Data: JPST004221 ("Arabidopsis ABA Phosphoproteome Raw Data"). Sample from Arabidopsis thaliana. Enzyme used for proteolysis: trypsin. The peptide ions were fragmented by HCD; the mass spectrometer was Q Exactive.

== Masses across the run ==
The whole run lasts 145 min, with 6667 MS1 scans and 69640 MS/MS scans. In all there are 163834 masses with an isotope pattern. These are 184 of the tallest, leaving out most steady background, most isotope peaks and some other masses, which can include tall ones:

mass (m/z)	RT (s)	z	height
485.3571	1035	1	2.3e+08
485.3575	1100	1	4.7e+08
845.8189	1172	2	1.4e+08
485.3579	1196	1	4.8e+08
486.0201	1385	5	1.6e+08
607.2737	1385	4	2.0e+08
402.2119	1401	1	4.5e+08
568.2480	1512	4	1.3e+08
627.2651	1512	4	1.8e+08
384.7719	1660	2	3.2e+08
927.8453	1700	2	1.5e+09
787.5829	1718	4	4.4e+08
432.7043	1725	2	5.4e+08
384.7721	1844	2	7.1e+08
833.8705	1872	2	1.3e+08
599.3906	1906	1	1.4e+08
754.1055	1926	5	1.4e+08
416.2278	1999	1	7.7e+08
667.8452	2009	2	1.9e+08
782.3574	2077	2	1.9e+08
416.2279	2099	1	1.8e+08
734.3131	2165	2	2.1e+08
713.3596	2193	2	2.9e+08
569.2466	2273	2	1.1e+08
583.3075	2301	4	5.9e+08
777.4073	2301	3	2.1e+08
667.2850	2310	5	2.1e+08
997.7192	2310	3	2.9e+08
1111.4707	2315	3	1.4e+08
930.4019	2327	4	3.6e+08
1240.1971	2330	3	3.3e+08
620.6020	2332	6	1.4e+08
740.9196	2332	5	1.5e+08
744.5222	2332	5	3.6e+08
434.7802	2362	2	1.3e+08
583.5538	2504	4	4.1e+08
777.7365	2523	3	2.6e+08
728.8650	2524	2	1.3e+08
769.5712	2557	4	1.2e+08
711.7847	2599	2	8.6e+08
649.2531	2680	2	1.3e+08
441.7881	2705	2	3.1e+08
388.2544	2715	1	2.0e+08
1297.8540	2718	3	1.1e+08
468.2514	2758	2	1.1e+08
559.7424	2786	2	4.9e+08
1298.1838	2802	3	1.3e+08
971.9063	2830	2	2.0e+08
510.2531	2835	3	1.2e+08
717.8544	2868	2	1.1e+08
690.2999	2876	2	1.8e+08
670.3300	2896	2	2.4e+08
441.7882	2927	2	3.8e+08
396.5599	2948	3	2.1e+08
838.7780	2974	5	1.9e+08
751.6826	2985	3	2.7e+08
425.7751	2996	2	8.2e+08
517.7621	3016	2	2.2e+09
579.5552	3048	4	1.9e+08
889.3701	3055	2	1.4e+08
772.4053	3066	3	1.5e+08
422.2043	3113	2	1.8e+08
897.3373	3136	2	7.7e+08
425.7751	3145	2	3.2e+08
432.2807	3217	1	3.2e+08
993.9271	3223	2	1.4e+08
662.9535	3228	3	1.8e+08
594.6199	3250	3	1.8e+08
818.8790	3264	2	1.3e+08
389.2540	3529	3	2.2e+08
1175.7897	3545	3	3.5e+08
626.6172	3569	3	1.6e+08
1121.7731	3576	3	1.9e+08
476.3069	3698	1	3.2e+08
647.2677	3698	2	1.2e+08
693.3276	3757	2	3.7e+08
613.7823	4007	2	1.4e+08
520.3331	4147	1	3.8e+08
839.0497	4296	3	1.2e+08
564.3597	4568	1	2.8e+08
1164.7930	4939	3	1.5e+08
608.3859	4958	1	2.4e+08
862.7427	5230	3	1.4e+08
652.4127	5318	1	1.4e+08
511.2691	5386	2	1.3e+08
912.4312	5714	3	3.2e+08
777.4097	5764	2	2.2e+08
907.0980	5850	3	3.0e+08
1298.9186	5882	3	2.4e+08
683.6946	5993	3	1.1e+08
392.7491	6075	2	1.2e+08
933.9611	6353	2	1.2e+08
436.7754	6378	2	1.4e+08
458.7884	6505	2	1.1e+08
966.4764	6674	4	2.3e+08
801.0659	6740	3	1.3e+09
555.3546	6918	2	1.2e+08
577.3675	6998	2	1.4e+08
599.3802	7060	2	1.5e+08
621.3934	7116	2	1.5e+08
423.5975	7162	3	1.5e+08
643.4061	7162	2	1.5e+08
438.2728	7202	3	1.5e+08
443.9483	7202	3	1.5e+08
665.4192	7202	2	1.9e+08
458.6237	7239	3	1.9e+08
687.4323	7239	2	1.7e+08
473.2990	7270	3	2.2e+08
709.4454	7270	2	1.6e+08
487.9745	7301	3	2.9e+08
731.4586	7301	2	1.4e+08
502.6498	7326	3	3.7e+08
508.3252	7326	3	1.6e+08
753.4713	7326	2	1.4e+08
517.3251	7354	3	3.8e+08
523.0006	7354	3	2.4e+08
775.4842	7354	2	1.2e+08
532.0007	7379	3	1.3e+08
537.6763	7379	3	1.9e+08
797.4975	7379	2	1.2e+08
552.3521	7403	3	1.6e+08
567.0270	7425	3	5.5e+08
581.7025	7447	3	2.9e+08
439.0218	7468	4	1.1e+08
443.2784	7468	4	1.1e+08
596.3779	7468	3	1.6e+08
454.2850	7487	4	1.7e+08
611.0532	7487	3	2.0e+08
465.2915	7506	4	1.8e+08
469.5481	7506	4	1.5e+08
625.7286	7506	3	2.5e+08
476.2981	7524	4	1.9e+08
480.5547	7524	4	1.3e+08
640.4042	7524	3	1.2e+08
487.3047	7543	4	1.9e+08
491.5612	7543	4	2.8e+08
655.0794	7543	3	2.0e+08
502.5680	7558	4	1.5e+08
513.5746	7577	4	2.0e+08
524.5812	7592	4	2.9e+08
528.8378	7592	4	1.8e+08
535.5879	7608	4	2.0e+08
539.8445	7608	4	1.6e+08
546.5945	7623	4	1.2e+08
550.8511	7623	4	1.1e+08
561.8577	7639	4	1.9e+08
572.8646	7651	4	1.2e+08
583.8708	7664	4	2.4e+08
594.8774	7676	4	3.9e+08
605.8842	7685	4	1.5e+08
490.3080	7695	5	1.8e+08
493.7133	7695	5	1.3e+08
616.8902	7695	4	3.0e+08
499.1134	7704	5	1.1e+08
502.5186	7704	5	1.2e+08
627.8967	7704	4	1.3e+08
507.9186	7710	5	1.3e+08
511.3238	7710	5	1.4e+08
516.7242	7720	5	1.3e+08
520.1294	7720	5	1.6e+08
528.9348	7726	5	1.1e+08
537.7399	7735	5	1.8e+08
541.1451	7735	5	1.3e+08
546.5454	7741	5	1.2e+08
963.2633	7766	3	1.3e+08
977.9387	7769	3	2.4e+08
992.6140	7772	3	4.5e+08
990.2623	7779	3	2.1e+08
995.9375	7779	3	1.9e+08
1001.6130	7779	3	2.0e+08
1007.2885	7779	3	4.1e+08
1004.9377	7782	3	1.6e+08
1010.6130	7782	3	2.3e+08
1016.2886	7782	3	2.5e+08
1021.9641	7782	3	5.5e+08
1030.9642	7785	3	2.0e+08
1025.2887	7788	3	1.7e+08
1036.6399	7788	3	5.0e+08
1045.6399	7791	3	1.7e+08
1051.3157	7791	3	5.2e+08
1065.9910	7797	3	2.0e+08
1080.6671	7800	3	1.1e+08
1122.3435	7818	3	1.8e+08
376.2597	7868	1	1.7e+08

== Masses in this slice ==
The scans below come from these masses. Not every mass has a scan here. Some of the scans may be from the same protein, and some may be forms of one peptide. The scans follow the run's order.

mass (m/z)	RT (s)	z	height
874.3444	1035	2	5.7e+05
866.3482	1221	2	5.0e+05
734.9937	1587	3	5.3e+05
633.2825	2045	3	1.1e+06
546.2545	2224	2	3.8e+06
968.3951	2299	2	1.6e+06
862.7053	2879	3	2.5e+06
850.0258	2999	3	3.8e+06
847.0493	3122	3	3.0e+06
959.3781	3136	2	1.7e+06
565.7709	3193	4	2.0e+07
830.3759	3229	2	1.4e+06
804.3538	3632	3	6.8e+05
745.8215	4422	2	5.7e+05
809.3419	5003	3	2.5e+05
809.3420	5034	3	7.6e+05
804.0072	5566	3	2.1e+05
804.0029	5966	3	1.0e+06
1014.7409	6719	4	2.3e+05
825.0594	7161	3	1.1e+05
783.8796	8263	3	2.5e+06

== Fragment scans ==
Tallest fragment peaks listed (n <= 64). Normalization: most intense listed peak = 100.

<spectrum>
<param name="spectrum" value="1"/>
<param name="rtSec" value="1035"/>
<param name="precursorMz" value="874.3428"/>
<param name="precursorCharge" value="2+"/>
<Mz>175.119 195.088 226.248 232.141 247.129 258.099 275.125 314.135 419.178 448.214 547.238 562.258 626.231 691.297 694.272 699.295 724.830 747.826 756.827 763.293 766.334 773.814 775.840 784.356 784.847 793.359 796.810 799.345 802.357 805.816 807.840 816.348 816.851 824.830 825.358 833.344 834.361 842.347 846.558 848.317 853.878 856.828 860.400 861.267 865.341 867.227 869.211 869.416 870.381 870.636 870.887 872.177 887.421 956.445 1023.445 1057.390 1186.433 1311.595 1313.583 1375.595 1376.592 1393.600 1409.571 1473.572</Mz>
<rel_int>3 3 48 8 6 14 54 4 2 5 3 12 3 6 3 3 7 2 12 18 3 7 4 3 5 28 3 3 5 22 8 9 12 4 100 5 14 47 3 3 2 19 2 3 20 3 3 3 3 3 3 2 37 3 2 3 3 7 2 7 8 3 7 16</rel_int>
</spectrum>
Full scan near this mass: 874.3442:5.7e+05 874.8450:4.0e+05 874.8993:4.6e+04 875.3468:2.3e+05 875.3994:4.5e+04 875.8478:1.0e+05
Ion assignments: y(1) at 175.119; HG internal at 195.088; y(2) at 232.141; a(2) at 247.129; b(2) at 275.125; b(3)-H2O at 314.135; b(4) at 419.178; y(4) at 448.214; b(5) at 547.238; y(5) at 562.258; y(6) at 691.297; b(6) at 694.272; y(14)-H3PO4 2+ at 756.827; b(7)-H3PO4 at 763.293; y(14)-CH4SO 2+ at 773.814; y(14)-H2O 2+ at 796.810; y(14) 2+ at 805.816; precursor-H3PO4 2+ at 825.358; precursor-CH4SO 2+ at 842.347; b(7) at 861.267; precursor-H2O 2+ at 865.341; y(8)-H2O at 869.416; y(8) at 887.421; y(9)-H3PO4 at 956.445; b(9) at 1057.390; b(10) at 1186.433; y(13)-H3PO4 at 1375.595; y(13)-H3PO4 13C at 1376.592; y(13)-CH4SO at 1409.571; y(13) at 1473.572
What it could be:
#1 HHGSQM[+15.9949]S[+79.9663]PVENSEGR (0.90)

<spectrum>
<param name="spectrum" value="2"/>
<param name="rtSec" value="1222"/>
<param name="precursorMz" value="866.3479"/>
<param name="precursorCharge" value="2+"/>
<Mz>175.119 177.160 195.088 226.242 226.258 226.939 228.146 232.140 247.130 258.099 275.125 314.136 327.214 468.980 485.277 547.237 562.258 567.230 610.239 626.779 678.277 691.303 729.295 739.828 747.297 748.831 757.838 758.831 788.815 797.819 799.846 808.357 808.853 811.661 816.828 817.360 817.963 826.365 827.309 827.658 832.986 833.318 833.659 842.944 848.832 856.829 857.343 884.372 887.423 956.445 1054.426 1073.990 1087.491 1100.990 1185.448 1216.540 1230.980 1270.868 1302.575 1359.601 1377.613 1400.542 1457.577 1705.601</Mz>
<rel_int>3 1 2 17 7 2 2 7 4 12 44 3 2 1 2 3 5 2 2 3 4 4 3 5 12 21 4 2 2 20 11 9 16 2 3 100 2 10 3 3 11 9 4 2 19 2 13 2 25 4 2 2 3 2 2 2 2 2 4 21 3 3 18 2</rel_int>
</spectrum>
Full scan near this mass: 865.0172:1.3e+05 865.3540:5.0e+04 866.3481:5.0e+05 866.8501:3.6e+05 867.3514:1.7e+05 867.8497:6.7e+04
Compared with scan 1, this peptide measures about 15.99 Da lighter. Recurring here: that scan's b(2), b(5), y(1), y(2), y(5), y(6) and y(8). Moved by the same mass, divided by the ion's charge: that scan's b(6) to 678.277, y(13) to 1457.577, y(14) 2+ to 797.819.
Ion assignments: y(1) at 175.119; HG internal at 195.088; y(2) at 232.140; a(2) at 247.130; b(2) at 275.125; b(3)-H2O at 314.136; b(5) at 547.237; y(5) at 562.258; b(6) at 678.277; y(6) at 691.303; y(13) 2+ at 729.295; b(7)-H3PO4 at 747.297; y(14)-H3PO4 2+ at 748.831; y(14)-H2O 2+ at 788.815; y(14) 2+ at 797.819; precursor-H3PO4 2+ at 817.360; precursor-H2O 2+ at 857.343; y(8) at 887.423; y(9)-H3PO4 at 956.445; y(9) at 1054.426; y(10)-H3PO4 at 1087.491; y(12)-H3PO4 at 1302.575; y(13)-H3PO4 at 1359.601; y(12) at 1400.542; y(13) at 1457.577
What it could be:
#1 HHGSQMS[+79.9663]PVENSEGR (0.99)

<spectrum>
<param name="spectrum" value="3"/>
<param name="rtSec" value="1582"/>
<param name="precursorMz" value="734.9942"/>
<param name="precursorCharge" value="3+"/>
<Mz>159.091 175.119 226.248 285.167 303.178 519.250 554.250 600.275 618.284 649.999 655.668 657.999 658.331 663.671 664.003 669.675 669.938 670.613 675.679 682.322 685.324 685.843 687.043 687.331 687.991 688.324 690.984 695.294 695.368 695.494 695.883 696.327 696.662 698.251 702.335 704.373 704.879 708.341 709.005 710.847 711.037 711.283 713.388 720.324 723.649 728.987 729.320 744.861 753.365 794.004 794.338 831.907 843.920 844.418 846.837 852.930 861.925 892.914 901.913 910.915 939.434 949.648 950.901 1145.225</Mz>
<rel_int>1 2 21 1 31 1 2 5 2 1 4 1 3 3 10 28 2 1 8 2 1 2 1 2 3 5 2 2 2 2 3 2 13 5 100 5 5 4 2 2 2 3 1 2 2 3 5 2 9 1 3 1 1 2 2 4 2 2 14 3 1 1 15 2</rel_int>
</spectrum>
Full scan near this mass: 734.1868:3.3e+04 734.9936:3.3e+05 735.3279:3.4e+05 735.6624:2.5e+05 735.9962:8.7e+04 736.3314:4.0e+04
Ion assignments: y(1) at 175.119; y(2)-H2O at 285.167; y(2) at 303.178; y(4) at 519.250; y(9) 2+ at 554.250; b(6)-H3PO4 at 600.275; y(6)-H3PO4 at 685.324; b(6) at 698.251; precursor-H3PO4 3+ at 702.335; y(12)-H3PO4 2+ at 704.373; y(12)-H3PO4 2+ 13C at 704.879; precursor-H2O 3+ at 728.987; precursor-NH3 3+ at 729.320; y(12) 2+ at 753.365; b(16)-H3PO4 2+ at 901.913; y(16)-H3PO4 2+ at 939.434; b(16) 2+ at 950.901
What it could be:
#1 ARS[+79.9663]STDIREPARPS[+79.9663]TDQR (0.45)
#2 ARSS[+79.9663]TDIREPARPS[+79.9663]TDQR (0.35)
#3 none of these (0.20)

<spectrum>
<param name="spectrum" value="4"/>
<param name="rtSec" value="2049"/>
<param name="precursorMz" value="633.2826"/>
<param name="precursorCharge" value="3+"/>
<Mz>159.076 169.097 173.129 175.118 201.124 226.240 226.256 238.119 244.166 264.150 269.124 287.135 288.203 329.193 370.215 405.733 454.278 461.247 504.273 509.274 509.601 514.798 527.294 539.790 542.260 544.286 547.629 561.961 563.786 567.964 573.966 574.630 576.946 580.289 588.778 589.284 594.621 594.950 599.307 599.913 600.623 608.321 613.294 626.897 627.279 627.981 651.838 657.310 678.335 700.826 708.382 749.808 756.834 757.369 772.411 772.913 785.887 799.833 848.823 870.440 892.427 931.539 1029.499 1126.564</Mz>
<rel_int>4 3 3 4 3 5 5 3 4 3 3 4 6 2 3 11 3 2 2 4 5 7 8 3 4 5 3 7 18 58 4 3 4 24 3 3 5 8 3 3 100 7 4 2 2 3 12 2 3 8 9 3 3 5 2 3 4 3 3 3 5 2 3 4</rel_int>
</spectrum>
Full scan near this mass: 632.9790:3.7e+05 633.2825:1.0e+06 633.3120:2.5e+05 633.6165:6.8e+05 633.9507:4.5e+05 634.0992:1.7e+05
Ion assignments: b(2) at 159.076; y(1) at 175.118; b(3)-H2O at 269.124; b(3) at 287.135; y(2) at 288.203; y(6)-H3PO4 2+ at 370.215; y(7)-H3PO4 2+ at 405.733; y(4)-H3PO4 at 454.278; y(10)-H3PO4 2+ at 588.778; y(10)-H3PO4 2+ 13C at 589.284; precursor-H3PO4 3+ at 600.623; precursor-H2O 3+ at 627.279; y(11)-H3PO4 2+ at 657.310; y(12)-H3PO4 2+ at 700.826; y(12) 2+ at 749.808; b(14)-H3PO4 2+ at 756.834; y(13)-H3PO4 2+ at 757.369; b(9)-H3PO4 at 892.427
What it could be:
#1 ASQLSHANT[+79.9663]AREPS[+79.9663]LR (0.95)

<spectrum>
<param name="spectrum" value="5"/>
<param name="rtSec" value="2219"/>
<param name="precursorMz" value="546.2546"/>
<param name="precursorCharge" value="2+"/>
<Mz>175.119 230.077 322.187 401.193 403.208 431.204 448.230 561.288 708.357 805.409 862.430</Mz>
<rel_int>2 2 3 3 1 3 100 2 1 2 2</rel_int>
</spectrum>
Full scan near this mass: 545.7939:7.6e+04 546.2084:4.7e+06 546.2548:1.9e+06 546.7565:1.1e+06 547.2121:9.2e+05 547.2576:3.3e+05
Ion assignments: b(2) at 230.077; y(7) 2+ at 403.208; y(5) at 561.288; y(6) at 708.357; y(7) at 805.409; y(8) at 862.430
What it could be:
#1 DNGPFIN[+0.9840]GEK (0.85)
#2 none of these (0.15)

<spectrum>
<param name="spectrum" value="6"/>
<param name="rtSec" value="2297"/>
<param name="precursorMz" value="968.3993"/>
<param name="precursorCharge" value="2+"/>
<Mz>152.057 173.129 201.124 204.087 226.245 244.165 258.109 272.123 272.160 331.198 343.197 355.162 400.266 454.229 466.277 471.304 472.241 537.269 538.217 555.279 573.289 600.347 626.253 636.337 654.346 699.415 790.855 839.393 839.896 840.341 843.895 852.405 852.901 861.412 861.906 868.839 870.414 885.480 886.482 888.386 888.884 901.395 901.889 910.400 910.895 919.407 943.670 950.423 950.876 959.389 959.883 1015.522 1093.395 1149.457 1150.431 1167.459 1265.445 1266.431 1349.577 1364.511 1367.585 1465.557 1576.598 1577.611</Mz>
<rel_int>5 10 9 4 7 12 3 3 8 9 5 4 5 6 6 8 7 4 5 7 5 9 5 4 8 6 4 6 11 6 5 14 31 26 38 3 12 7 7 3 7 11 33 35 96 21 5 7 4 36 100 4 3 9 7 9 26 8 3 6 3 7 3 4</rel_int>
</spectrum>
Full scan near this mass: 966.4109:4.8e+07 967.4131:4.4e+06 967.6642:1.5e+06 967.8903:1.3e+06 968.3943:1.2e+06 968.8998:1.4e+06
Ion assignments: y(2) at 244.165; b(2) at 258.109; a(3) at 343.197; y(3) at 400.266; y(4) at 471.304; y(5) at 600.347; y(6) at 699.415; y(8) at 885.480; y(8) 13C at 886.482; precursor-NH3 2+ at 959.389; precursor-NH3 2+ 13C at 959.883
What it could be:
#1 QELS[+79.9663]DTS[+79.9663]EGEVEARPK as its M+1 isotope (0.40)
#2 QELS[+79.9663]DT[+79.9663]SEGEVEARPK as its M+1 isotope (0.25)
#3 QELSDT[+79.9663]S[+79.9663]EGEVEARPK as its M+1 isotope (0.05)
#4 none of these (0.30)

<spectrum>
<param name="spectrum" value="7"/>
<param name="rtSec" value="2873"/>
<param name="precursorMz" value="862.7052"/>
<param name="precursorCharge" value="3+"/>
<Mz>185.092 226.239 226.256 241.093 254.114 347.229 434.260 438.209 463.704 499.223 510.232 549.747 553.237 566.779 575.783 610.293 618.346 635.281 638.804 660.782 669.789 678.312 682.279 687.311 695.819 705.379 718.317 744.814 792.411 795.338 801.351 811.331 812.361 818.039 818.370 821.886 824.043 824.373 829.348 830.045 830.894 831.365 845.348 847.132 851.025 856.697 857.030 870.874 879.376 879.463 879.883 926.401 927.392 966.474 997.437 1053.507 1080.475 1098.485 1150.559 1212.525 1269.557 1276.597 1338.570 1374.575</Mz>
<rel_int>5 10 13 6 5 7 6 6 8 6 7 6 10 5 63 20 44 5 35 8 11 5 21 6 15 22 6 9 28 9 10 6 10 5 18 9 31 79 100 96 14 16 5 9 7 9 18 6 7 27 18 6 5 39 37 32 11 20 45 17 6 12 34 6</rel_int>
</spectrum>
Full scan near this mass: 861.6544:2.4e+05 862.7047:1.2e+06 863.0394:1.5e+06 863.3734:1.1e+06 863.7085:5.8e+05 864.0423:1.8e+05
Ion assignments: PS internal at 185.092; y(3) at 347.229; y(4) at 434.260; b(5) at 438.209; b(9) 2+ at 463.704; b(10) 2+ at 499.223; b(11) 2+ at 549.747; b(6) at 553.237; y(12)-H2O 2+ at 566.779; y(12) 2+ at 575.783; y(13)-H3PO4 2+ at 610.293; y(6) at 618.346; b(13) 2+ at 635.281; y(14)-H3PO4 2+ at 638.804; b(14)-H3PO4 2+ at 669.789; b(7) at 682.279; y(15)-H3PO4 2+ at 695.819; y(7) at 705.379; b(15)-H3PO4 2+ at 718.317; y(15) 2+ at 744.814; y(8) at 792.411; y(16) 2+ at 795.338; a(8) at 801.351; b(8)-H2O at 811.331; b(8) at 829.348; precursor-H3PO4 3+ at 830.045; precursor-H2O 3+ at 856.697; precursor-NH3 3+ at 857.030; y(18)-NH3 2+ at 870.874; y(18) 2+ at 879.376; b(9) at 926.401; y(10) at 966.474; b(10) at 997.437; y(11) at 1053.507; b(11)-H2O at 1080.475; b(11) at 1098.485; y(12) at 1150.559; b(12) at 1212.525; b(13) at 1269.557; y(14)-H3PO4 at 1276.597; b(14)-H3PO4 at 1338.570; y(14) at 1374.575
What it could be:
#1 AGATHDEFPATNGS[+79.9663]PSSSSSPSSSIK (0.99)

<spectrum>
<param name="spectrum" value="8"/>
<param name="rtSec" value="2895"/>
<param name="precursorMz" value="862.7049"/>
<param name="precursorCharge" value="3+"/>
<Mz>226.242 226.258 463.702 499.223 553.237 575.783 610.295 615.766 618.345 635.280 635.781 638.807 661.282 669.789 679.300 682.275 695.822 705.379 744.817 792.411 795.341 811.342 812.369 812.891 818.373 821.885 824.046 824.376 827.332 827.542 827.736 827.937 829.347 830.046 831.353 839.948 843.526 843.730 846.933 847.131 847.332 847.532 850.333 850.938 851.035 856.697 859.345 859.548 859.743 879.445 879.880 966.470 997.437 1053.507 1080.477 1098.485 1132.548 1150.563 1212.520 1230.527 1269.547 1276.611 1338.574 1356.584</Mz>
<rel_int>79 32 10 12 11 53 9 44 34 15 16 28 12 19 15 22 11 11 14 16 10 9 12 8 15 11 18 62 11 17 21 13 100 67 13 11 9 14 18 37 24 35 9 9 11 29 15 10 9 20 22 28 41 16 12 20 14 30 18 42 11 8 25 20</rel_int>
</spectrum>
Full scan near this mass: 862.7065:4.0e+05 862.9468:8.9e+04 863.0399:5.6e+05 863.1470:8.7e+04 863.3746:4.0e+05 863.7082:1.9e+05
Same precursor as scan 7 and at about the same time. Shared peaks include scan 7's y(7), y(8), y(10), y(11), y(12), y(12) 2+, y(15) 2+ and y(16) 2+.
Ion assignments: b(9) 2+ at 463.702; b(10) 2+ at 499.223; b(6) at 553.237; y(12) 2+ at 575.783; y(13)-H3PO4 2+ at 610.295; y(6) at 618.345; b(13) 2+ at 635.280; b(13) 2+ 13C at 635.781; y(14)-H3PO4 2+ at 638.807; b(14)-H3PO4 2+ at 669.789; b(7) at 682.275; y(15)-H3PO4 2+ at 695.822; y(7) at 705.379; y(15) 2+ at 744.817; y(8) at 792.411; y(16) 2+ at 795.341; b(8)-H2O at 811.342; b(8) at 829.347; precursor-H3PO4 3+ at 830.046; precursor-H2O 3+ at 856.697; y(9) at 879.445; y(10) at 966.470; b(10) at 997.437; y(11) at 1053.507; b(11)-H2O at 1080.477; b(11) at 1098.485; y(12)-H2O at 1132.548; y(12) at 1150.563; b(12) at 1212.520; b(13) at 1269.547; y(14)-H3PO4 at 1276.611; b(14)-H3PO4 at 1338.574; y(14)-H2O at 1356.584
What it could be:
#1 AGATHDEFPATNGS[+79.9663]PSSSSSPSSSIK (0.95)

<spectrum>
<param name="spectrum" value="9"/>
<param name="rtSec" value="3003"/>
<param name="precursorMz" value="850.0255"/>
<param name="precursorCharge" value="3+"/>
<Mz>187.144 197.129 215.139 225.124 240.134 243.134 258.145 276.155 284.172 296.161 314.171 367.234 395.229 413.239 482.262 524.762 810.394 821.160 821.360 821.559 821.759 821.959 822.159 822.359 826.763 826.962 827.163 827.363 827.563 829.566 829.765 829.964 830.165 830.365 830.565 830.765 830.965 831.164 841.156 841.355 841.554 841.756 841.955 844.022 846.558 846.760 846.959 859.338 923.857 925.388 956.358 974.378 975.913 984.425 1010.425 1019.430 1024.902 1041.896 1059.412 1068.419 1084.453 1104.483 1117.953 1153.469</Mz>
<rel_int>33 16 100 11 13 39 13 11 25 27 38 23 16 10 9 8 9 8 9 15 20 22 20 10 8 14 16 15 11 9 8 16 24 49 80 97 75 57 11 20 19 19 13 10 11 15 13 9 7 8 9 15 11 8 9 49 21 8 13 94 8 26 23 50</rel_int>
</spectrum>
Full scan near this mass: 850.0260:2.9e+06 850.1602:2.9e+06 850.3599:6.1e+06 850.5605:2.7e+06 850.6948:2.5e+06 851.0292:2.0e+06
Ion assignments: a(2) at 215.139; b(2)-H2O at 225.124; AVS-H2O internal at 240.134; b(2) at 243.134; AVS internal at 258.145; y(2) at 284.172; b(3)-H2O at 296.161; b(3) at 314.171; b(4)-H2O at 395.229; b(4) at 413.239; b(5)-H2O at 482.262; b(15)-H2O 2+ at 822.359; precursor-H2O 3+ at 844.022; y(14) 2+ at 859.338; y(15) 2+ at 923.857; y(16)-H3PO4 2+ at 925.388; y(8)-H3PO4 at 956.358; y(16) 2+ at 974.378; y(17)-H3PO4 2+ at 975.913; y(18)-H3PO4 2+ at 1019.430; y(17) 2+ at 1024.902; y(18)-H2O 2+ at 1059.412; y(18) 2+ at 1068.419; y(9)-H3PO4 at 1084.453; y(20)-H3PO4 2+ at 1104.483; y(19) 2+ at 1117.953; y(20) 2+ at 1153.469
What it could be:
#1 EIAVSTTESYDAVKS[+79.9663]DDEEDHK (0.85)
#2 EIAVSTTES[+79.9663]YDAVKSDDEEDHK (0.05)

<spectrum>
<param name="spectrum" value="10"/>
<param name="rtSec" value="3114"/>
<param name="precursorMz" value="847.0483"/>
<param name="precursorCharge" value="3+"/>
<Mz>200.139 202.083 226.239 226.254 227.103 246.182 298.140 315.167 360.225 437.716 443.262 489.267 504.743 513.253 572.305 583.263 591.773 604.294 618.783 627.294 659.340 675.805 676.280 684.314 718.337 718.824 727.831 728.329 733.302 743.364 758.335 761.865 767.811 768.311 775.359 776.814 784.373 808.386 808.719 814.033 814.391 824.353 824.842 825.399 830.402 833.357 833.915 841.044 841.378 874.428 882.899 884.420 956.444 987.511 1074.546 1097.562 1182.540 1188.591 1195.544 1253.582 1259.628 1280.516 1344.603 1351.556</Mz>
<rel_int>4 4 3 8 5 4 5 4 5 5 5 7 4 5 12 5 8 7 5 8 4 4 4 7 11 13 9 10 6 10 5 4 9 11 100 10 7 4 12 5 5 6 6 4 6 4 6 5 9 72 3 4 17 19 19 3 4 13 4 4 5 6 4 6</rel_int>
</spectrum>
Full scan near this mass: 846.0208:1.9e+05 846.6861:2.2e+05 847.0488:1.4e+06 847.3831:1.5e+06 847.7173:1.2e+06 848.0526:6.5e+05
Ion assignments: NS internal at 202.083; PE internal at 227.103; y(2) at 246.182; PEA internal at 298.140; NSL internal at 315.167; y(3) at 360.225; y(8) 2+ at 437.716; b(4) at 443.262; y(4) at 489.267; b(5) at 572.305; b(12)-H3PO4 2+ at 591.773; y(5) at 604.294; b(13)-H3PO4 2+ at 627.294; b(6) at 659.340; b(13) 2+ at 676.280; b(14)-H3PO4 2+ at 684.314; y(6) at 718.337; b(15)-H3PO4 2+ at 727.831; b(15)-H3PO4 2+ 13C at 728.329; b(14) 2+ at 733.302; y(14) 2+ at 743.364; y(7)-NH3 at 758.335; b(15)-H2O 2+ at 767.811; b(15)-NH3 2+ at 768.311; y(7) at 775.359; b(15) 2+ at 776.814; b(16)-H3PO4 2+ at 784.373; precursor-H3PO4 3+ at 814.391; b(16)-H2O 2+ at 824.353; b(16)-NH3 2+ at 824.842; b(8) at 830.402; b(16) 2+ at 833.357; b(17)-H3PO4 2+ at 833.915; precursor-H2O 3+ at 841.044; precursor-NH3 3+ at 841.378; y(8) at 874.428; b(17) 2+ at 882.899; b(10)-H3PO4 at 956.444; y(9) at 987.511; y(10) at 1074.546; b(12)-H3PO4 at 1182.540; y(11) at 1188.591; b(13)-H3PO4 at 1253.582; y(12) at 1259.628; b(12) at 1280.516; b(13) at 1351.556
What it could be:
#1 KNSLESGNGS[+79.9663]PEANSLVGNDENVK (0.99)

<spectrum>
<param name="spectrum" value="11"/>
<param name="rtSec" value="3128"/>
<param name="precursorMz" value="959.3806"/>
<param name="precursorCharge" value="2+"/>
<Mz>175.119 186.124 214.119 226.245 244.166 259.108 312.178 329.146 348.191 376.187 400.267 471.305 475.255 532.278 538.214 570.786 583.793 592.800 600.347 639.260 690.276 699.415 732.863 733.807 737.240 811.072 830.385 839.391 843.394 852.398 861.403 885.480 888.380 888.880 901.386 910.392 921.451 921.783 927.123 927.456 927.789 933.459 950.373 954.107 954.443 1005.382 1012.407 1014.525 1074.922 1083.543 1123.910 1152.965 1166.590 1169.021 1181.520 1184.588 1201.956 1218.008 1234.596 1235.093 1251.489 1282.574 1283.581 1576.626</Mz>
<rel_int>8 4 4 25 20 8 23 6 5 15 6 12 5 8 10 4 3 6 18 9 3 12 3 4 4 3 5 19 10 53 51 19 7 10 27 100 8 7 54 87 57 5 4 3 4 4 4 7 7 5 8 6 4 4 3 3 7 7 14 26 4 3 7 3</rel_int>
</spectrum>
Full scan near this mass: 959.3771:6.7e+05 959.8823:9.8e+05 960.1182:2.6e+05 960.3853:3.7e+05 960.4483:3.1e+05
Ion assignments: y(2) at 244.166; y(3) at 400.267; y(4) at 471.305; b(5)-H3PO4 at 538.214; y(11)-H3PO4 2+ at 592.800; y(5) at 600.347; b(6)-H3PO4 at 639.260; y(6) at 699.415; y(13)-H3PO4 2+ at 733.807; b(6) at 737.240; y(8) at 885.480; precursor-H3PO4 2+ at 910.392; precursor-H2O 2+ at 950.373; y(9) at 1014.525; y(10)-H3PO4 at 1083.543; y(10) at 1181.520; y(11)-H3PO4 at 1184.588; y(11) at 1282.574; b(14)-H3PO4 at 1576.626
What it could be:
#1 [-17.0265]-QELS[+79.9663]DTS[+79.9663]EGEVEARPK (0.99)

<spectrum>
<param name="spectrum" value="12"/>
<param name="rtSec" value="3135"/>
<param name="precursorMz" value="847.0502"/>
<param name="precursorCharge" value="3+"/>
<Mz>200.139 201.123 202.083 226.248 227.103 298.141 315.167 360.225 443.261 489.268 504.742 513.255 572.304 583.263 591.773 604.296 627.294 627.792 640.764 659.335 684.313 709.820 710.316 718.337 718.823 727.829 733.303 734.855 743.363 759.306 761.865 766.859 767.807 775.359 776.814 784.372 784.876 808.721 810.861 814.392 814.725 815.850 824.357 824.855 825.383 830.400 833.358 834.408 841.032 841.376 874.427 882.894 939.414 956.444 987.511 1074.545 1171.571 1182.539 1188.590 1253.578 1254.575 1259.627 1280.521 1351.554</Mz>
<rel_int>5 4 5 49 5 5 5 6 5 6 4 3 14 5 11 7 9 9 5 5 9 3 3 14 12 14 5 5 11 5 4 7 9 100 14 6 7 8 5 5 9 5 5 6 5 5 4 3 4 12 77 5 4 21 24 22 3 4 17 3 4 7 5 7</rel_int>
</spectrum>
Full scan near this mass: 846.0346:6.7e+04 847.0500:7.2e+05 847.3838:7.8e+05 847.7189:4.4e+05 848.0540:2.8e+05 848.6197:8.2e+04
Same precursor as scan 10 and at about the same time. The peaks in common include scan 10's y(6), y(7), y(8), y(9), y(10), y(11), y(12) and y(14) 2+.
Ion assignments: SL internal at 201.123; NS internal at 202.083; PE internal at 227.103; PEA internal at 298.141; NSL internal at 315.167; y(3) at 360.225; b(4) at 443.261; y(4) at 489.268; b(5) at 572.304; b(12)-H3PO4 2+ at 591.773; y(5) at 604.296; b(13)-H3PO4 2+ at 627.294; b(13)-H3PO4 2+ 13C at 627.792; b(12) 2+ at 640.764; b(6) at 659.335; b(14)-H3PO4 2+ at 684.313; y(6) at 718.337; b(15)-H3PO4 2+ at 727.829; b(14) 2+ at 733.303; y(14)-NH3 2+ at 734.855; y(14) 2+ at 743.363; b(15)-H2O 2+ at 767.807; y(7) at 775.359; b(15) 2+ at 776.814; b(16)-H3PO4 2+ at 784.372; b(16)-H3PO4 2+ 13C at 784.876; precursor-H3PO4 3+ at 814.392; precursor-H3PO4 3+ 13C at 814.725; b(16)-H2O 2+ at 824.357; b(16)-H2O 2+ 13C at 824.855; b(8) at 830.400; b(16) 2+ at 833.358; precursor-NH3 3+ at 841.376; y(8) at 874.427; b(17) 2+ at 882.894; b(10)-H3PO4 at 956.444; y(9) at 987.511; y(10) at 1074.545; y(11)-NH3 at 1171.571; b(12)-H3PO4 at 1182.539; y(11) at 1188.590; b(13)-H3PO4 at 1253.578; b(13)-H3PO4 13C at 1254.575; y(12) at 1259.627; b(12) at 1280.521; b(13) at 1351.554
What it could be:
#1 KNSLESGNGS[+79.9663]PEANSLVGNDENVK (0.99)

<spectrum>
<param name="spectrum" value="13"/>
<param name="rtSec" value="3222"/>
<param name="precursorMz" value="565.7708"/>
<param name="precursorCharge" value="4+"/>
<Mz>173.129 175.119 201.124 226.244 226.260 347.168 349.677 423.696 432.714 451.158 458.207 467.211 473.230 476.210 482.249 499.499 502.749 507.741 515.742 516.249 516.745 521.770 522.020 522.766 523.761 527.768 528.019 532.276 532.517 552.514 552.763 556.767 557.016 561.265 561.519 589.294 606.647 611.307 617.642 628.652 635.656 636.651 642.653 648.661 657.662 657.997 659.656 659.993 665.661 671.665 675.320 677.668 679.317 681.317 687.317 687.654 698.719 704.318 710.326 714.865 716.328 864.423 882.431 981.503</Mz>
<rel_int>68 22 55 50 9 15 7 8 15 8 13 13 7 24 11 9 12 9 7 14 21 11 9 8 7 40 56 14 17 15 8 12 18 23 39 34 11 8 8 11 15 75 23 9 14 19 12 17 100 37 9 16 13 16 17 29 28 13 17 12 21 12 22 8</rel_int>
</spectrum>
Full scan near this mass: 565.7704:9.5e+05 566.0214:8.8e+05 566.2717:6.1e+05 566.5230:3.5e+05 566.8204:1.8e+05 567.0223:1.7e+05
Ion assignments: none
What it could be: no confident match

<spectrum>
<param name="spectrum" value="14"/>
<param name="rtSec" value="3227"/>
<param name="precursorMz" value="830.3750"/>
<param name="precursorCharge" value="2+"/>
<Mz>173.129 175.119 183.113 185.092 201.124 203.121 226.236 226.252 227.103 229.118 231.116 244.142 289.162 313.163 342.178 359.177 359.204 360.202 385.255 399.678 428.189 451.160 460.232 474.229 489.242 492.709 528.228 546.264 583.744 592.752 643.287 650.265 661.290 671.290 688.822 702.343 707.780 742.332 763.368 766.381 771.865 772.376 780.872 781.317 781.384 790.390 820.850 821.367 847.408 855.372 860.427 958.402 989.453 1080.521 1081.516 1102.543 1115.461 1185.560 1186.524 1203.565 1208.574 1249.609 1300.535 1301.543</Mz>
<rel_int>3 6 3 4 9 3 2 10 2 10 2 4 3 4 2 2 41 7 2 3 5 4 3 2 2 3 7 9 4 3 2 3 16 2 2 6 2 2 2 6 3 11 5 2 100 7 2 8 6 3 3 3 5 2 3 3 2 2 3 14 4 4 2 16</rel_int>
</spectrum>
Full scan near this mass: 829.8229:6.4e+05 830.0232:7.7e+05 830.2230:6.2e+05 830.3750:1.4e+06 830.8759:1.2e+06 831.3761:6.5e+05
Ion assignments: y(1) at 175.119; PS internal at 185.092; VE-CO internal at 201.124; VE internal at 229.118; b(2) at 244.142; b(3)-H3PO4 at 313.163; y(3)-NH3 at 342.178; y(3) at 359.204; b(4)-H3PO4 at 460.232; y(4) at 474.229; b(5) at 671.290; y(6) at 702.343; b(6) at 742.332; precursor-H3PO4 2+ at 781.384; precursor-H2O 2+ at 821.367; b(8)-H3PO4 at 860.427; b(8) at 958.402; y(9) at 989.453; y(10) at 1102.543; b(10) at 1186.524; b(11)-H3PO4 at 1203.565; y(11) at 1249.609; b(11) at 1301.543
What it could be:
#1 RSS[+79.9663]FIATDVEDPSR (0.80)
#2 RS[+79.9663]SFIATDVEDPSR (0.15)

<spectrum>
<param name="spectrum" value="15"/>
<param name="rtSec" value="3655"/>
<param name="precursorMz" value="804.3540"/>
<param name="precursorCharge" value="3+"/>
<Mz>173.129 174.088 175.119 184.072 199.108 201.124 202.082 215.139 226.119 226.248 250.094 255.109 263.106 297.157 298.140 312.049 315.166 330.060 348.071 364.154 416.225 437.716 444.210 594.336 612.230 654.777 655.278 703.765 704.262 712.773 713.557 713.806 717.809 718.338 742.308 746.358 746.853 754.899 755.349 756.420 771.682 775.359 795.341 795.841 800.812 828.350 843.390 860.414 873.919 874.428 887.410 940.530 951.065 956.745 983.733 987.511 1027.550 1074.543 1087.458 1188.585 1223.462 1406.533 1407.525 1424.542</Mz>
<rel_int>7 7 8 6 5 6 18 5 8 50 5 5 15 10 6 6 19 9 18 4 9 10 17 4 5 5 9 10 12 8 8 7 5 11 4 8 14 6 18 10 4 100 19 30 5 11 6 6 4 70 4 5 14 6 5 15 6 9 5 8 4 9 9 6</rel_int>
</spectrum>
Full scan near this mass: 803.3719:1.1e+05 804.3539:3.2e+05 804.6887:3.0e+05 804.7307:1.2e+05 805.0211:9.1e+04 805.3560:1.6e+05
Against scan 10, this peptide measures about 128.08 Da lighter. Shared peaks include that scan's y(6), y(7), y(8), y(8) 2+, y(9), y(10) and y(11). Moved by the same mass: scan 10's b(13) to 1223.462 (b(12) here).
Ion assignments: SL-CO internal at 173.129; a(2) at 174.088; b(2)-H2O at 184.072; SL internal at 201.124; b(2) at 202.082; b(3)-H2O at 297.157; b(3)-NH3 at 298.140; b(3) at 315.166; y(8) 2+ at 437.716; b(4) at 444.210; y(6) at 718.338; b(8)-NH3 at 742.308; y(7) at 775.359; b(9)-H3PO4 at 828.350; y(8) at 874.428; y(9) at 987.511; y(10) at 1074.543; y(11) at 1188.585; b(12) at 1223.462; b(14)-H2O at 1406.533; b(14)-H2O 13C at 1407.525; b(14) at 1424.542
What it could be:
#1 NSLESGNGS[+79.9663]PEANSLVGNDENVK (0.85)
#2 none of these (0.15)

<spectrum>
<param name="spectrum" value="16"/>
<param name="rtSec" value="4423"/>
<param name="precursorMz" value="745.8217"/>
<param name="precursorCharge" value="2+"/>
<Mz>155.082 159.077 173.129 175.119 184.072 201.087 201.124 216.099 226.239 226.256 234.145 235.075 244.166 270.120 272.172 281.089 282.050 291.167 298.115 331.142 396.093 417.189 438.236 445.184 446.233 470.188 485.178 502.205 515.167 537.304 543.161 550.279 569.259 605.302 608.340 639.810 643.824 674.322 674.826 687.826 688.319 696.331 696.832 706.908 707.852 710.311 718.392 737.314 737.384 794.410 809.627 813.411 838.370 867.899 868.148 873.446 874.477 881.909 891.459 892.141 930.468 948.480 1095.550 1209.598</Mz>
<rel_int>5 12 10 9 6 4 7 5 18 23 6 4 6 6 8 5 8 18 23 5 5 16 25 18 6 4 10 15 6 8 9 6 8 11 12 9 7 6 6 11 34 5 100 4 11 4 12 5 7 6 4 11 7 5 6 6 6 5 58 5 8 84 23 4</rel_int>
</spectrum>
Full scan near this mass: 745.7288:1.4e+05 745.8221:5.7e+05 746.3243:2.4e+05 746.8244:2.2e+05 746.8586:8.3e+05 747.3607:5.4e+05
Ion assignments: GP internal at 155.082; b(2)-H3PO4 at 184.072; EA internal at 201.087; y(2) at 234.145; b(2) at 282.050; y(3) at 291.167; b(3)-H3PO4 at 298.115; b(3) at 396.093; y(4) at 438.236; b(4)-H3PO4 at 445.184; y(9) 2+ at 446.233; b(5)-H3PO4 at 502.205; a(4) at 515.167; y(5) at 537.304; b(4) at 543.161; y(12) 2+ at 605.302; y(6) at 608.340; y(13)-H3PO4 2+ at 639.810; precursor-H3PO4 2+ at 696.832; precursor-NH3 2+ at 737.314; y(7) at 737.384; y(8) at 794.410; y(9)-H2O at 873.446; y(9) at 891.459; y(10)-H2O at 930.468; y(10) at 948.480; y(11) at 1095.550; y(12) at 1209.598
What it could be:
#1 NS[+79.9663]NFGPGEAVFGSK (0.99)

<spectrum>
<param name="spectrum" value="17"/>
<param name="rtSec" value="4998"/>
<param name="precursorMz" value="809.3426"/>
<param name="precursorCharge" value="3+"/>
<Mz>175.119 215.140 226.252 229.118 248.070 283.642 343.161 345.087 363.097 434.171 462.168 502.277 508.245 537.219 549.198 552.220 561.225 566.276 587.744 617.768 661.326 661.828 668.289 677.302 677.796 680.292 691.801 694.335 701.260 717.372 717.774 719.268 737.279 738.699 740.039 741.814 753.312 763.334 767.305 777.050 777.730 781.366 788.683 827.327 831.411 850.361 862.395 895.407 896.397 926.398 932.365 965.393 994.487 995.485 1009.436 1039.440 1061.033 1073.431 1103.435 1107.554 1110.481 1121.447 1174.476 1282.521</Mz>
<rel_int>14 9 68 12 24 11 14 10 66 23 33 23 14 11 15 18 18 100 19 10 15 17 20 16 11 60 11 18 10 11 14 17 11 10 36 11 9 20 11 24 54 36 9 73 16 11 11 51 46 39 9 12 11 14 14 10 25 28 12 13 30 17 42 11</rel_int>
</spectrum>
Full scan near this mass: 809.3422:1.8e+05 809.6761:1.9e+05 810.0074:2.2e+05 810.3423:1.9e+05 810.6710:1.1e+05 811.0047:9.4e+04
Ion assignments: b(2) at 248.070; b(3)-H2O at 345.087; b(3) at 363.097; a(4) at 434.171; b(4) at 462.168; y(9) 2+ at 537.219; b(5) at 549.198; y(10) 2+ at 587.744; b(7)-H2O at 719.268; b(7) at 737.279; y(7) at 827.327; b(8) at 850.361; y(8) at 926.398; b(9) at 965.393; y(9)-CH4SO at 1009.436; y(9) at 1073.431; y(10)-CH4SO at 1110.481; b(11)-H2O at 1121.447; y(10) at 1174.476
What it could be:
#1 C[+57.0215]SDVSSTIDSSLTM[+15.9949]VM[+31.9898]GDDMVK (0.50)
#2 C[+57.0215]SDVSSTIDSSLTM[+31.9898]VMGDDM[+15.9949]VK (0.30)
#3 C[+57.0215]SDVSSTIDSSLTMVM[+31.9898]GDDM[+15.9949]VK (0.10)

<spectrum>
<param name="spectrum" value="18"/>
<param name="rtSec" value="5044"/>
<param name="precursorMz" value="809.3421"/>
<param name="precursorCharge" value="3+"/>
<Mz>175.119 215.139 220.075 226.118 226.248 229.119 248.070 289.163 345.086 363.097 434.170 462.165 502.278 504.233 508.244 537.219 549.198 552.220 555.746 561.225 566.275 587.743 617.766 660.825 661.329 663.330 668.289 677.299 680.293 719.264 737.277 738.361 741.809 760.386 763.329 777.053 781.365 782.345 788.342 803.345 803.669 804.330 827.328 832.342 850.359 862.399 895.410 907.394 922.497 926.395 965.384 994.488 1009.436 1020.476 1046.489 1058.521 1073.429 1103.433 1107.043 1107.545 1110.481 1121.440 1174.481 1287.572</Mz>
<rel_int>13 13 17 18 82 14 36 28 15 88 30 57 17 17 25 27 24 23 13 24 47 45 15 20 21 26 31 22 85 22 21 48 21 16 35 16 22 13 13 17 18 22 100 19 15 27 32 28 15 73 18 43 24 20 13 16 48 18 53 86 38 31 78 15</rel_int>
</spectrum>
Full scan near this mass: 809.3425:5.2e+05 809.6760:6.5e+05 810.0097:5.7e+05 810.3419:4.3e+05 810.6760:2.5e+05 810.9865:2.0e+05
Ion assignments: a(2) at 220.075; b(2) at 248.070; b(3)-H2O at 345.086; b(3) at 363.097; a(4) at 434.170; b(4) at 462.165; y(9) 2+ at 537.219; b(5) at 549.198; y(10)-CH4SO 2+ at 555.746; y(10) 2+ at 587.743; b(7)-H2O at 719.264; b(7) at 737.277; precursor-H2O 3+ at 803.345; precursor-NH3 3+ at 803.669; y(7) at 827.328; b(8) at 850.359; y(8) at 926.395; b(9) at 965.384; y(9)-CH4SO at 1009.436; y(9) at 1073.429; y(10)-CH4SO at 1110.481; b(11)-H2O at 1121.440; y(10) at 1174.481; y(11) at 1287.572
What it could be:
#1 C[+57.0215]SDVSSTIDSSLTM[+15.9949]VMGDDM[+31.9898]VK (0.50)
#2 C[+57.0215]SDVSSTIDSSLTM[+15.9949]VM[+31.9898]GDDMVK (0.25)
#3 C[+57.0215]SDVSSTIDSSLTMVM[+31.9898]GDDM[+15.9949]VK (0.05)
#4 none of these (0.20)

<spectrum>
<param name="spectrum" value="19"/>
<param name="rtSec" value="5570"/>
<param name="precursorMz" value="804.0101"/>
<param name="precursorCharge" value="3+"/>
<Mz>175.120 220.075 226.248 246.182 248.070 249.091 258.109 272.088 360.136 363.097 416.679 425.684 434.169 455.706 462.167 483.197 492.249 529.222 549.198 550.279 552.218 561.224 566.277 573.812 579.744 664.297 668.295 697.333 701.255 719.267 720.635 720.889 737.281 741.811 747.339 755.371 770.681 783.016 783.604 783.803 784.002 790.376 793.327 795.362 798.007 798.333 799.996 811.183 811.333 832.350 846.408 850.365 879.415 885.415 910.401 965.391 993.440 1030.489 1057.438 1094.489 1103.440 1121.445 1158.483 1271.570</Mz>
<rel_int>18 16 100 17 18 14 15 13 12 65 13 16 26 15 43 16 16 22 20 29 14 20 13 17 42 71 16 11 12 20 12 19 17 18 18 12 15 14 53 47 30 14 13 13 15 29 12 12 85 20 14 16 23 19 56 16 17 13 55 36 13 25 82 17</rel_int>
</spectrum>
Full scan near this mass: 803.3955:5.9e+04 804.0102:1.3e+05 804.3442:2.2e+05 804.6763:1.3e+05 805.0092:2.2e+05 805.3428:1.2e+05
Ion assignments: a(2) at 220.075; y(2) at 246.182; b(2) at 248.070; TM[+15.9949] internal at 249.091; b(3) at 363.097; a(4) at 434.169; y(8) 2+ at 455.706; b(4) at 462.167; y(4) at 492.249; y(9) 2+ at 529.222; b(5) at 549.198; y(10) 2+ at 579.744; y(6) at 664.297; b(7)-H2O at 719.267; b(7) at 737.281; y(7)-CH4SO at 747.339; y(7)-H2O at 793.327; precursor-H2O 3+ at 798.007; precursor-NH3 3+ at 798.333; y(7) at 811.333; b(8)-H2O at 832.350; y(8)-CH4SO at 846.408; b(8) at 850.365; y(8) at 910.401; b(9) at 965.391; y(9)-CH4SO at 993.440; y(9) at 1057.438; y(10)-CH4SO at 1094.489; b(11)-H2O at 1121.445; y(10) at 1158.483; y(11) at 1271.570
What it could be:
#1 C[+57.0215]SDVSSTIDSSLTM[+15.9949]VM[+15.9949]GDDMVK (0.99)

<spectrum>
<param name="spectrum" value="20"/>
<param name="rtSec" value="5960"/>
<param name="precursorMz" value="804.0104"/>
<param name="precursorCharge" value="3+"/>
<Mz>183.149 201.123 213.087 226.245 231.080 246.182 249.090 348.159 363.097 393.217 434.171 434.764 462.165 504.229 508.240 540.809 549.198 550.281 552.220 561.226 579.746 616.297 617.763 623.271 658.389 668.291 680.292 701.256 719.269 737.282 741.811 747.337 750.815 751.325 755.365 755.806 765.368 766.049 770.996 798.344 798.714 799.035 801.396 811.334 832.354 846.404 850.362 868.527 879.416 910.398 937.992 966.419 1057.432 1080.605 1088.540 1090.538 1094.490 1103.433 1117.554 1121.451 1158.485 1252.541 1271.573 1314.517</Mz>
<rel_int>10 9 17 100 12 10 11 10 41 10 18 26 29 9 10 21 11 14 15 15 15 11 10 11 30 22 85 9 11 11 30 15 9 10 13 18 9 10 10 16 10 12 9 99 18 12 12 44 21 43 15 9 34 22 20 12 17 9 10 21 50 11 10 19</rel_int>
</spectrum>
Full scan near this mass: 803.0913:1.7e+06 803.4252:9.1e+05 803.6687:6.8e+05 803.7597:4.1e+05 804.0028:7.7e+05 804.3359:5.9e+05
Same precursor as scan 19, but 6 min later. A modification may sit on another residue here, which would move the fragments between the two sites. Shared peaks include that scan's b(8), y(2), y(7), y(8), y(9), y(10), y(10) 2+ and y(11).
Ion assignments: SL internal at 201.123; TM[+15.9949]-H2O internal at 231.080; y(2) at 246.182; TM[+15.9949] internal at 249.090; TM[+15.9949]V internal at 348.159; b(3) at 363.097; y(3) at 393.217; a(4) at 434.171; b(4) at 462.165; y(4) at 508.240; b(5) at 549.198; y(10) 2+ at 579.746; y(6)-CH4SO at 616.297; y(5) at 623.271; y(6) at 680.292; b(7)-H2O at 719.269; b(7) at 737.282; y(7)-CH4SO at 747.337; y(7) at 811.334; b(8)-H2O at 832.354; y(8)-CH4SO at 846.404; b(8) at 850.362; y(8) at 910.398; y(18)-NH3 2+ at 966.419; y(9) at 1057.432; y(10)-CH4SO at 1094.490; b(11)-H2O at 1121.451; y(10) at 1158.485; b(12) at 1252.541; y(11) at 1271.573
What it could be:
#1 C[+57.0215]SDVSSTIDSSLTM[+15.9949]VMGDDM[+15.9949]VK (0.99)

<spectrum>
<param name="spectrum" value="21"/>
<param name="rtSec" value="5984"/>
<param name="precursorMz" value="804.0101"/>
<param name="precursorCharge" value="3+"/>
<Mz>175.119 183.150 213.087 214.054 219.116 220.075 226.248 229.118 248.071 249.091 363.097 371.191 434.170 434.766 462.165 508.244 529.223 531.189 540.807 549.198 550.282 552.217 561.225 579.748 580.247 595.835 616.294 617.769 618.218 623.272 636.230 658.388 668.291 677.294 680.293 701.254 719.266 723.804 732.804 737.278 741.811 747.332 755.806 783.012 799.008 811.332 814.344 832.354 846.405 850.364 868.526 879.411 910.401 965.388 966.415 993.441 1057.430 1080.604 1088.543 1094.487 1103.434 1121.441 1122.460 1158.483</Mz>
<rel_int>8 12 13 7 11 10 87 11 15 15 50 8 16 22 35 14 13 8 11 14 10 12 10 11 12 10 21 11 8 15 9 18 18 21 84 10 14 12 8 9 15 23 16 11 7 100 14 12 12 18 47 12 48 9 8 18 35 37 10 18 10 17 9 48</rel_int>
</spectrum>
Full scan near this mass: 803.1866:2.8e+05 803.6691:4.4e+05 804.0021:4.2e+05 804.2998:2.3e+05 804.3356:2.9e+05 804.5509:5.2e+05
Same precursor as scan 19, but 7 min later. A modification may sit on another residue here, which would move the fragments between the two sites. Shared peaks include that scan's b(8), b(9), y(7), y(8), y(9), y(9) 2+, y(10) and y(10) 2+.
Ion assignments: a(2) at 220.075; ID internal at 229.118; b(2) at 248.071; TM[+15.9949] internal at 249.091; b(3) at 363.097; a(4) at 434.170; b(4) at 462.165; y(4) at 508.244; y(9) 2+ at 529.223; b(5)-H2O at 531.189; b(5) at 549.198; y(10) 2+ at 579.748; y(10) 2+ 13C at 580.247; y(6)-CH4SO at 616.294; b(6)-H2O at 618.218; y(5) at 623.272; b(6) at 636.230; y(6) at 680.293; b(7)-H2O at 719.266; b(7) at 737.278; y(7)-CH4SO at 747.332; y(7) at 811.332; b(8)-H2O at 832.354; y(8)-CH4SO at 846.405; b(8) at 850.364; y(8) at 910.401; b(9) at 965.388; y(18)-NH3 2+ at 966.415; y(9)-CH4SO at 993.441; y(9) at 1057.430; y(10)-CH4SO at 1094.487; b(11)-H2O at 1121.441; y(10) at 1158.483
What it could be:
#1 C[+57.0215]SDVSSTIDSSLTM[+15.9949]VMGDDM[+15.9949]VK (0.99)

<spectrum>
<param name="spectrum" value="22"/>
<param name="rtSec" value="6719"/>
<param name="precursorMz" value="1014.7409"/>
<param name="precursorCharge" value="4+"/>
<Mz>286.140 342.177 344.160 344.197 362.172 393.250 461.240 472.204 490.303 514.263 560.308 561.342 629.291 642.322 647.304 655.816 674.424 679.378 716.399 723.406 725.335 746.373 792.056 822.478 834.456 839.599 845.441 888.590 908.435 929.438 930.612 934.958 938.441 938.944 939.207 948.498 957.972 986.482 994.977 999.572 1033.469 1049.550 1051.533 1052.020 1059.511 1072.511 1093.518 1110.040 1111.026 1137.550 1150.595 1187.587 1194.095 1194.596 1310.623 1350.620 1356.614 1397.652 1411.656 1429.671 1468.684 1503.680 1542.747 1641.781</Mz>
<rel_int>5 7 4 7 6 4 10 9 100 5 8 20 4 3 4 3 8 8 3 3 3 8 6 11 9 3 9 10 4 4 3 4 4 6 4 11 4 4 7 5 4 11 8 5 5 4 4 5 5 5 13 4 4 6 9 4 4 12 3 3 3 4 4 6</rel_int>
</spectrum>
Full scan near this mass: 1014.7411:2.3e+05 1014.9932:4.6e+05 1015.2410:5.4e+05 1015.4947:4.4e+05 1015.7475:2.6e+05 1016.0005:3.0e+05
Ion assignments: b(3) at 286.140; GVNA internal at 342.177; PTY-H2O internal at 344.160; PFV internal at 344.197; PTY internal at 362.172; y(3) at 393.250; PTYV internal at 461.240; y(4) at 490.303; PTYVV internal at 560.308; y(5) at 561.342; b(6)-H2O at 629.291; b(6) at 647.304; y(11) 2+ at 655.816; y(6) at 674.424; b(7) at 746.373; y(7) at 834.456; b(8) at 845.441; y(8) at 948.498; y(9) at 1049.550; b(21) 2+ at 1137.550; y(10) at 1150.595; b(22) 2+ at 1194.095; b(22) 2+ 13C at 1194.596; y(11) at 1310.623; y(12) at 1397.652; y(13) at 1468.684
What it could be:
#1 GDIPTYVVGVNAELYSHEDTIISNASC[+57.0215]TTNC[+57.0215]LAPFVK (0.99)

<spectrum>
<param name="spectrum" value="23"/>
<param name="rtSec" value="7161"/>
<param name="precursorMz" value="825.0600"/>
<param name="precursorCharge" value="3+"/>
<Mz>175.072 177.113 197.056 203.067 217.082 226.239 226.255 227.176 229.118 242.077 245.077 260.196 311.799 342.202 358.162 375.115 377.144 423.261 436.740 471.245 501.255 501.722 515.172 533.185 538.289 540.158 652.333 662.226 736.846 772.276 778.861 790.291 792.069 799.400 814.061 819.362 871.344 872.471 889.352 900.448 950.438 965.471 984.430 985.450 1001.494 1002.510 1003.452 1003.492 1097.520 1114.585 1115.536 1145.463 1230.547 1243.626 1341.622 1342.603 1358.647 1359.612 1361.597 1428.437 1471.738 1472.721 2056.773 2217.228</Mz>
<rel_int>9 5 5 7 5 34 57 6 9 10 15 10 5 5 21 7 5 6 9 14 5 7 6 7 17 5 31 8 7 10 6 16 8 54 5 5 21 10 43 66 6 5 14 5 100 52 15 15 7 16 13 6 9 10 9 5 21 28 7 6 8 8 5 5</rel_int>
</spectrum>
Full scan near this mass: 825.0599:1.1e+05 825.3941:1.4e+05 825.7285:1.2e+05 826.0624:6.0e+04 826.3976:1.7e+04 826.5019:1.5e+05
Ion assignments: a(2) at 175.072; b(2) at 203.067; DE-CO internal at 217.082; LL internal at 227.176; LD internal at 229.118; b(3)-H2O at 242.077; DE internal at 245.077; y(2) at 260.196; LLD internal at 342.202; LDE internal at 358.162; b(4) at 375.115; FND internal at 377.144; y(3) at 423.261; LLDE internal at 471.245; y(8) 2+ at 501.255; b(6)-H2O at 515.172; b(6) at 533.185; y(4) at 538.289; y(5) at 652.333; b(7) at 662.226; b(8)-H2O at 772.276; b(8) at 790.291; y(6) at 799.400; b(9)-H2O at 871.344; b(9) at 889.352; y(7) at 900.448; b(10)-H2O at 984.430; y(8) at 1001.494; b(11)-H2O at 1097.520; y(9) at 1114.585; b(11) at 1115.536; b(12) at 1230.547; y(10) at 1243.626; y(11)-NH3 at 1341.622; y(11) at 1358.647; b(13) at 1359.612; y(12) at 1471.738
What it could be:
#1 DSGDGTEQVLLDELTTFNDYIK (0.99)

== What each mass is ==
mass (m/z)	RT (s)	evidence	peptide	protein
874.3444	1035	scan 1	HHGSQM[+15.9949]S[+79.9663]PVENSEGR	srm102
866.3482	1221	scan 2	HHGSQMS[+79.9663]PVENSEGR	srm102
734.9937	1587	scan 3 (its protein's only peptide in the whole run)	ARS[+79.9663]STDIREPARPS[+79.9663]TDQR (only a guess)	Alpha/beta-Hydrolases superfamily protein (Q9LI62), if the peptide is right (rests on one peptide)
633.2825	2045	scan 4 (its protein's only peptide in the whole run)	ASQLSHANT[+79.9663]AREPS[+79.9663]LR	SAC1 (rests on one peptide)
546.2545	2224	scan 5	DNGPFIN[+0.9840]GEK	Valyl-tRNA synthetase (A0A7G2F850)
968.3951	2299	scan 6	QELS[+79.9663]DTS[+79.9663]EGEVEARPK as its M+1 isotope (only a guess)	srm102, if the peptide is right
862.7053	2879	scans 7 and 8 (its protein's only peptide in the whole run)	AGATHDEFPATNGS[+79.9663]PSSSSSPSSSIK	FUT12 (rests on one peptide)
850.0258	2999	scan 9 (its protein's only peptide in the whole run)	EIAVSTTESYDAVKS[+79.9663]DDEEDHK (site uncertain)	NIH (rests on one peptide)
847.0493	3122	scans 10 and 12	KNSLESGNGS[+79.9663]PEANSLVGNDENVK	MBB18.15
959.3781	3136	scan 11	[-17.0265]-QELS[+79.9663]DTS[+79.9663]EGEVEARPK	srm102
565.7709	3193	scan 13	unknown	-
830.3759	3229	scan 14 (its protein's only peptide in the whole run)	RSS[+79.9663]FIATDVEDPSR (site uncertain)	FAB1B (rests on one peptide)
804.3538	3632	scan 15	NSLESGNGS[+79.9663]PEANSLVGNDENVK	MBB18.15
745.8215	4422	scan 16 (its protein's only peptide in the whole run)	NS[+79.9663]NFGPGEAVFGSK	PIN1 (rests on one peptide)
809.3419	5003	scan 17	C[+57.0215]SDVSSTIDSSLTM[+15.9949]VM[+31.9898]GDDMVK (site uncertain)	GAPA2
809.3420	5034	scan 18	C[+57.0215]SDVSSTIDSSLTM[+15.9949]VMGDDM[+31.9898]VK (site uncertain)	GAPA2
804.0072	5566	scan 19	C[+57.0215]SDVSSTIDSSLTM[+15.9949]VM[+15.9949]GDDMVK	GAPA2
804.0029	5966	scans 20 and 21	C[+57.0215]SDVSSTIDSSLTM[+15.9949]VMGDDM[+15.9949]VK	GAPA2
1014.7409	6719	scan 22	GDIPTYVVGVNAELYSHEDTIISNASC[+57.0215]TTNC[+57.0215]LAPFVK	GAPA2
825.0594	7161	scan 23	DSGDGTEQVLLDELTTFNDYIK	Valyl-tRNA synthetase (A0A7G2F850)
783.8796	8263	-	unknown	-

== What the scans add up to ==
- Scans 1, 2 and 11: 2 peptides of SRM102 (srm102, Q9FYB2). These scans cover residues 722-736 and 847-862 of its 894 residues. Scan 6 may belong here too.
- Scans 5 and 23: 2 peptides of Valyl-tRNA synthetase (AT9943_LOCUS19329, A0A7G2F850). These scans cover residues 675-706 of its 2462 residues.
- Scans 10, 12 and 15: 2 peptides of Proline-rich spliceosome-associated (PSP) family protein / zinc knuckle (CCHC-type) family protein (MBB18.15, Q93YW4). These scans cover residues 21-44 of its 532 residues.
- Scans 17, 18, 19, 20, 21 and 22: 2 peptides of Glyceraldehyde-3-phosphate dehydrogenase GAPA2, chloroplastic (GAPA2, Q9LPW0). These scans cover residues 190-226 and 351-372 of its 399 residues.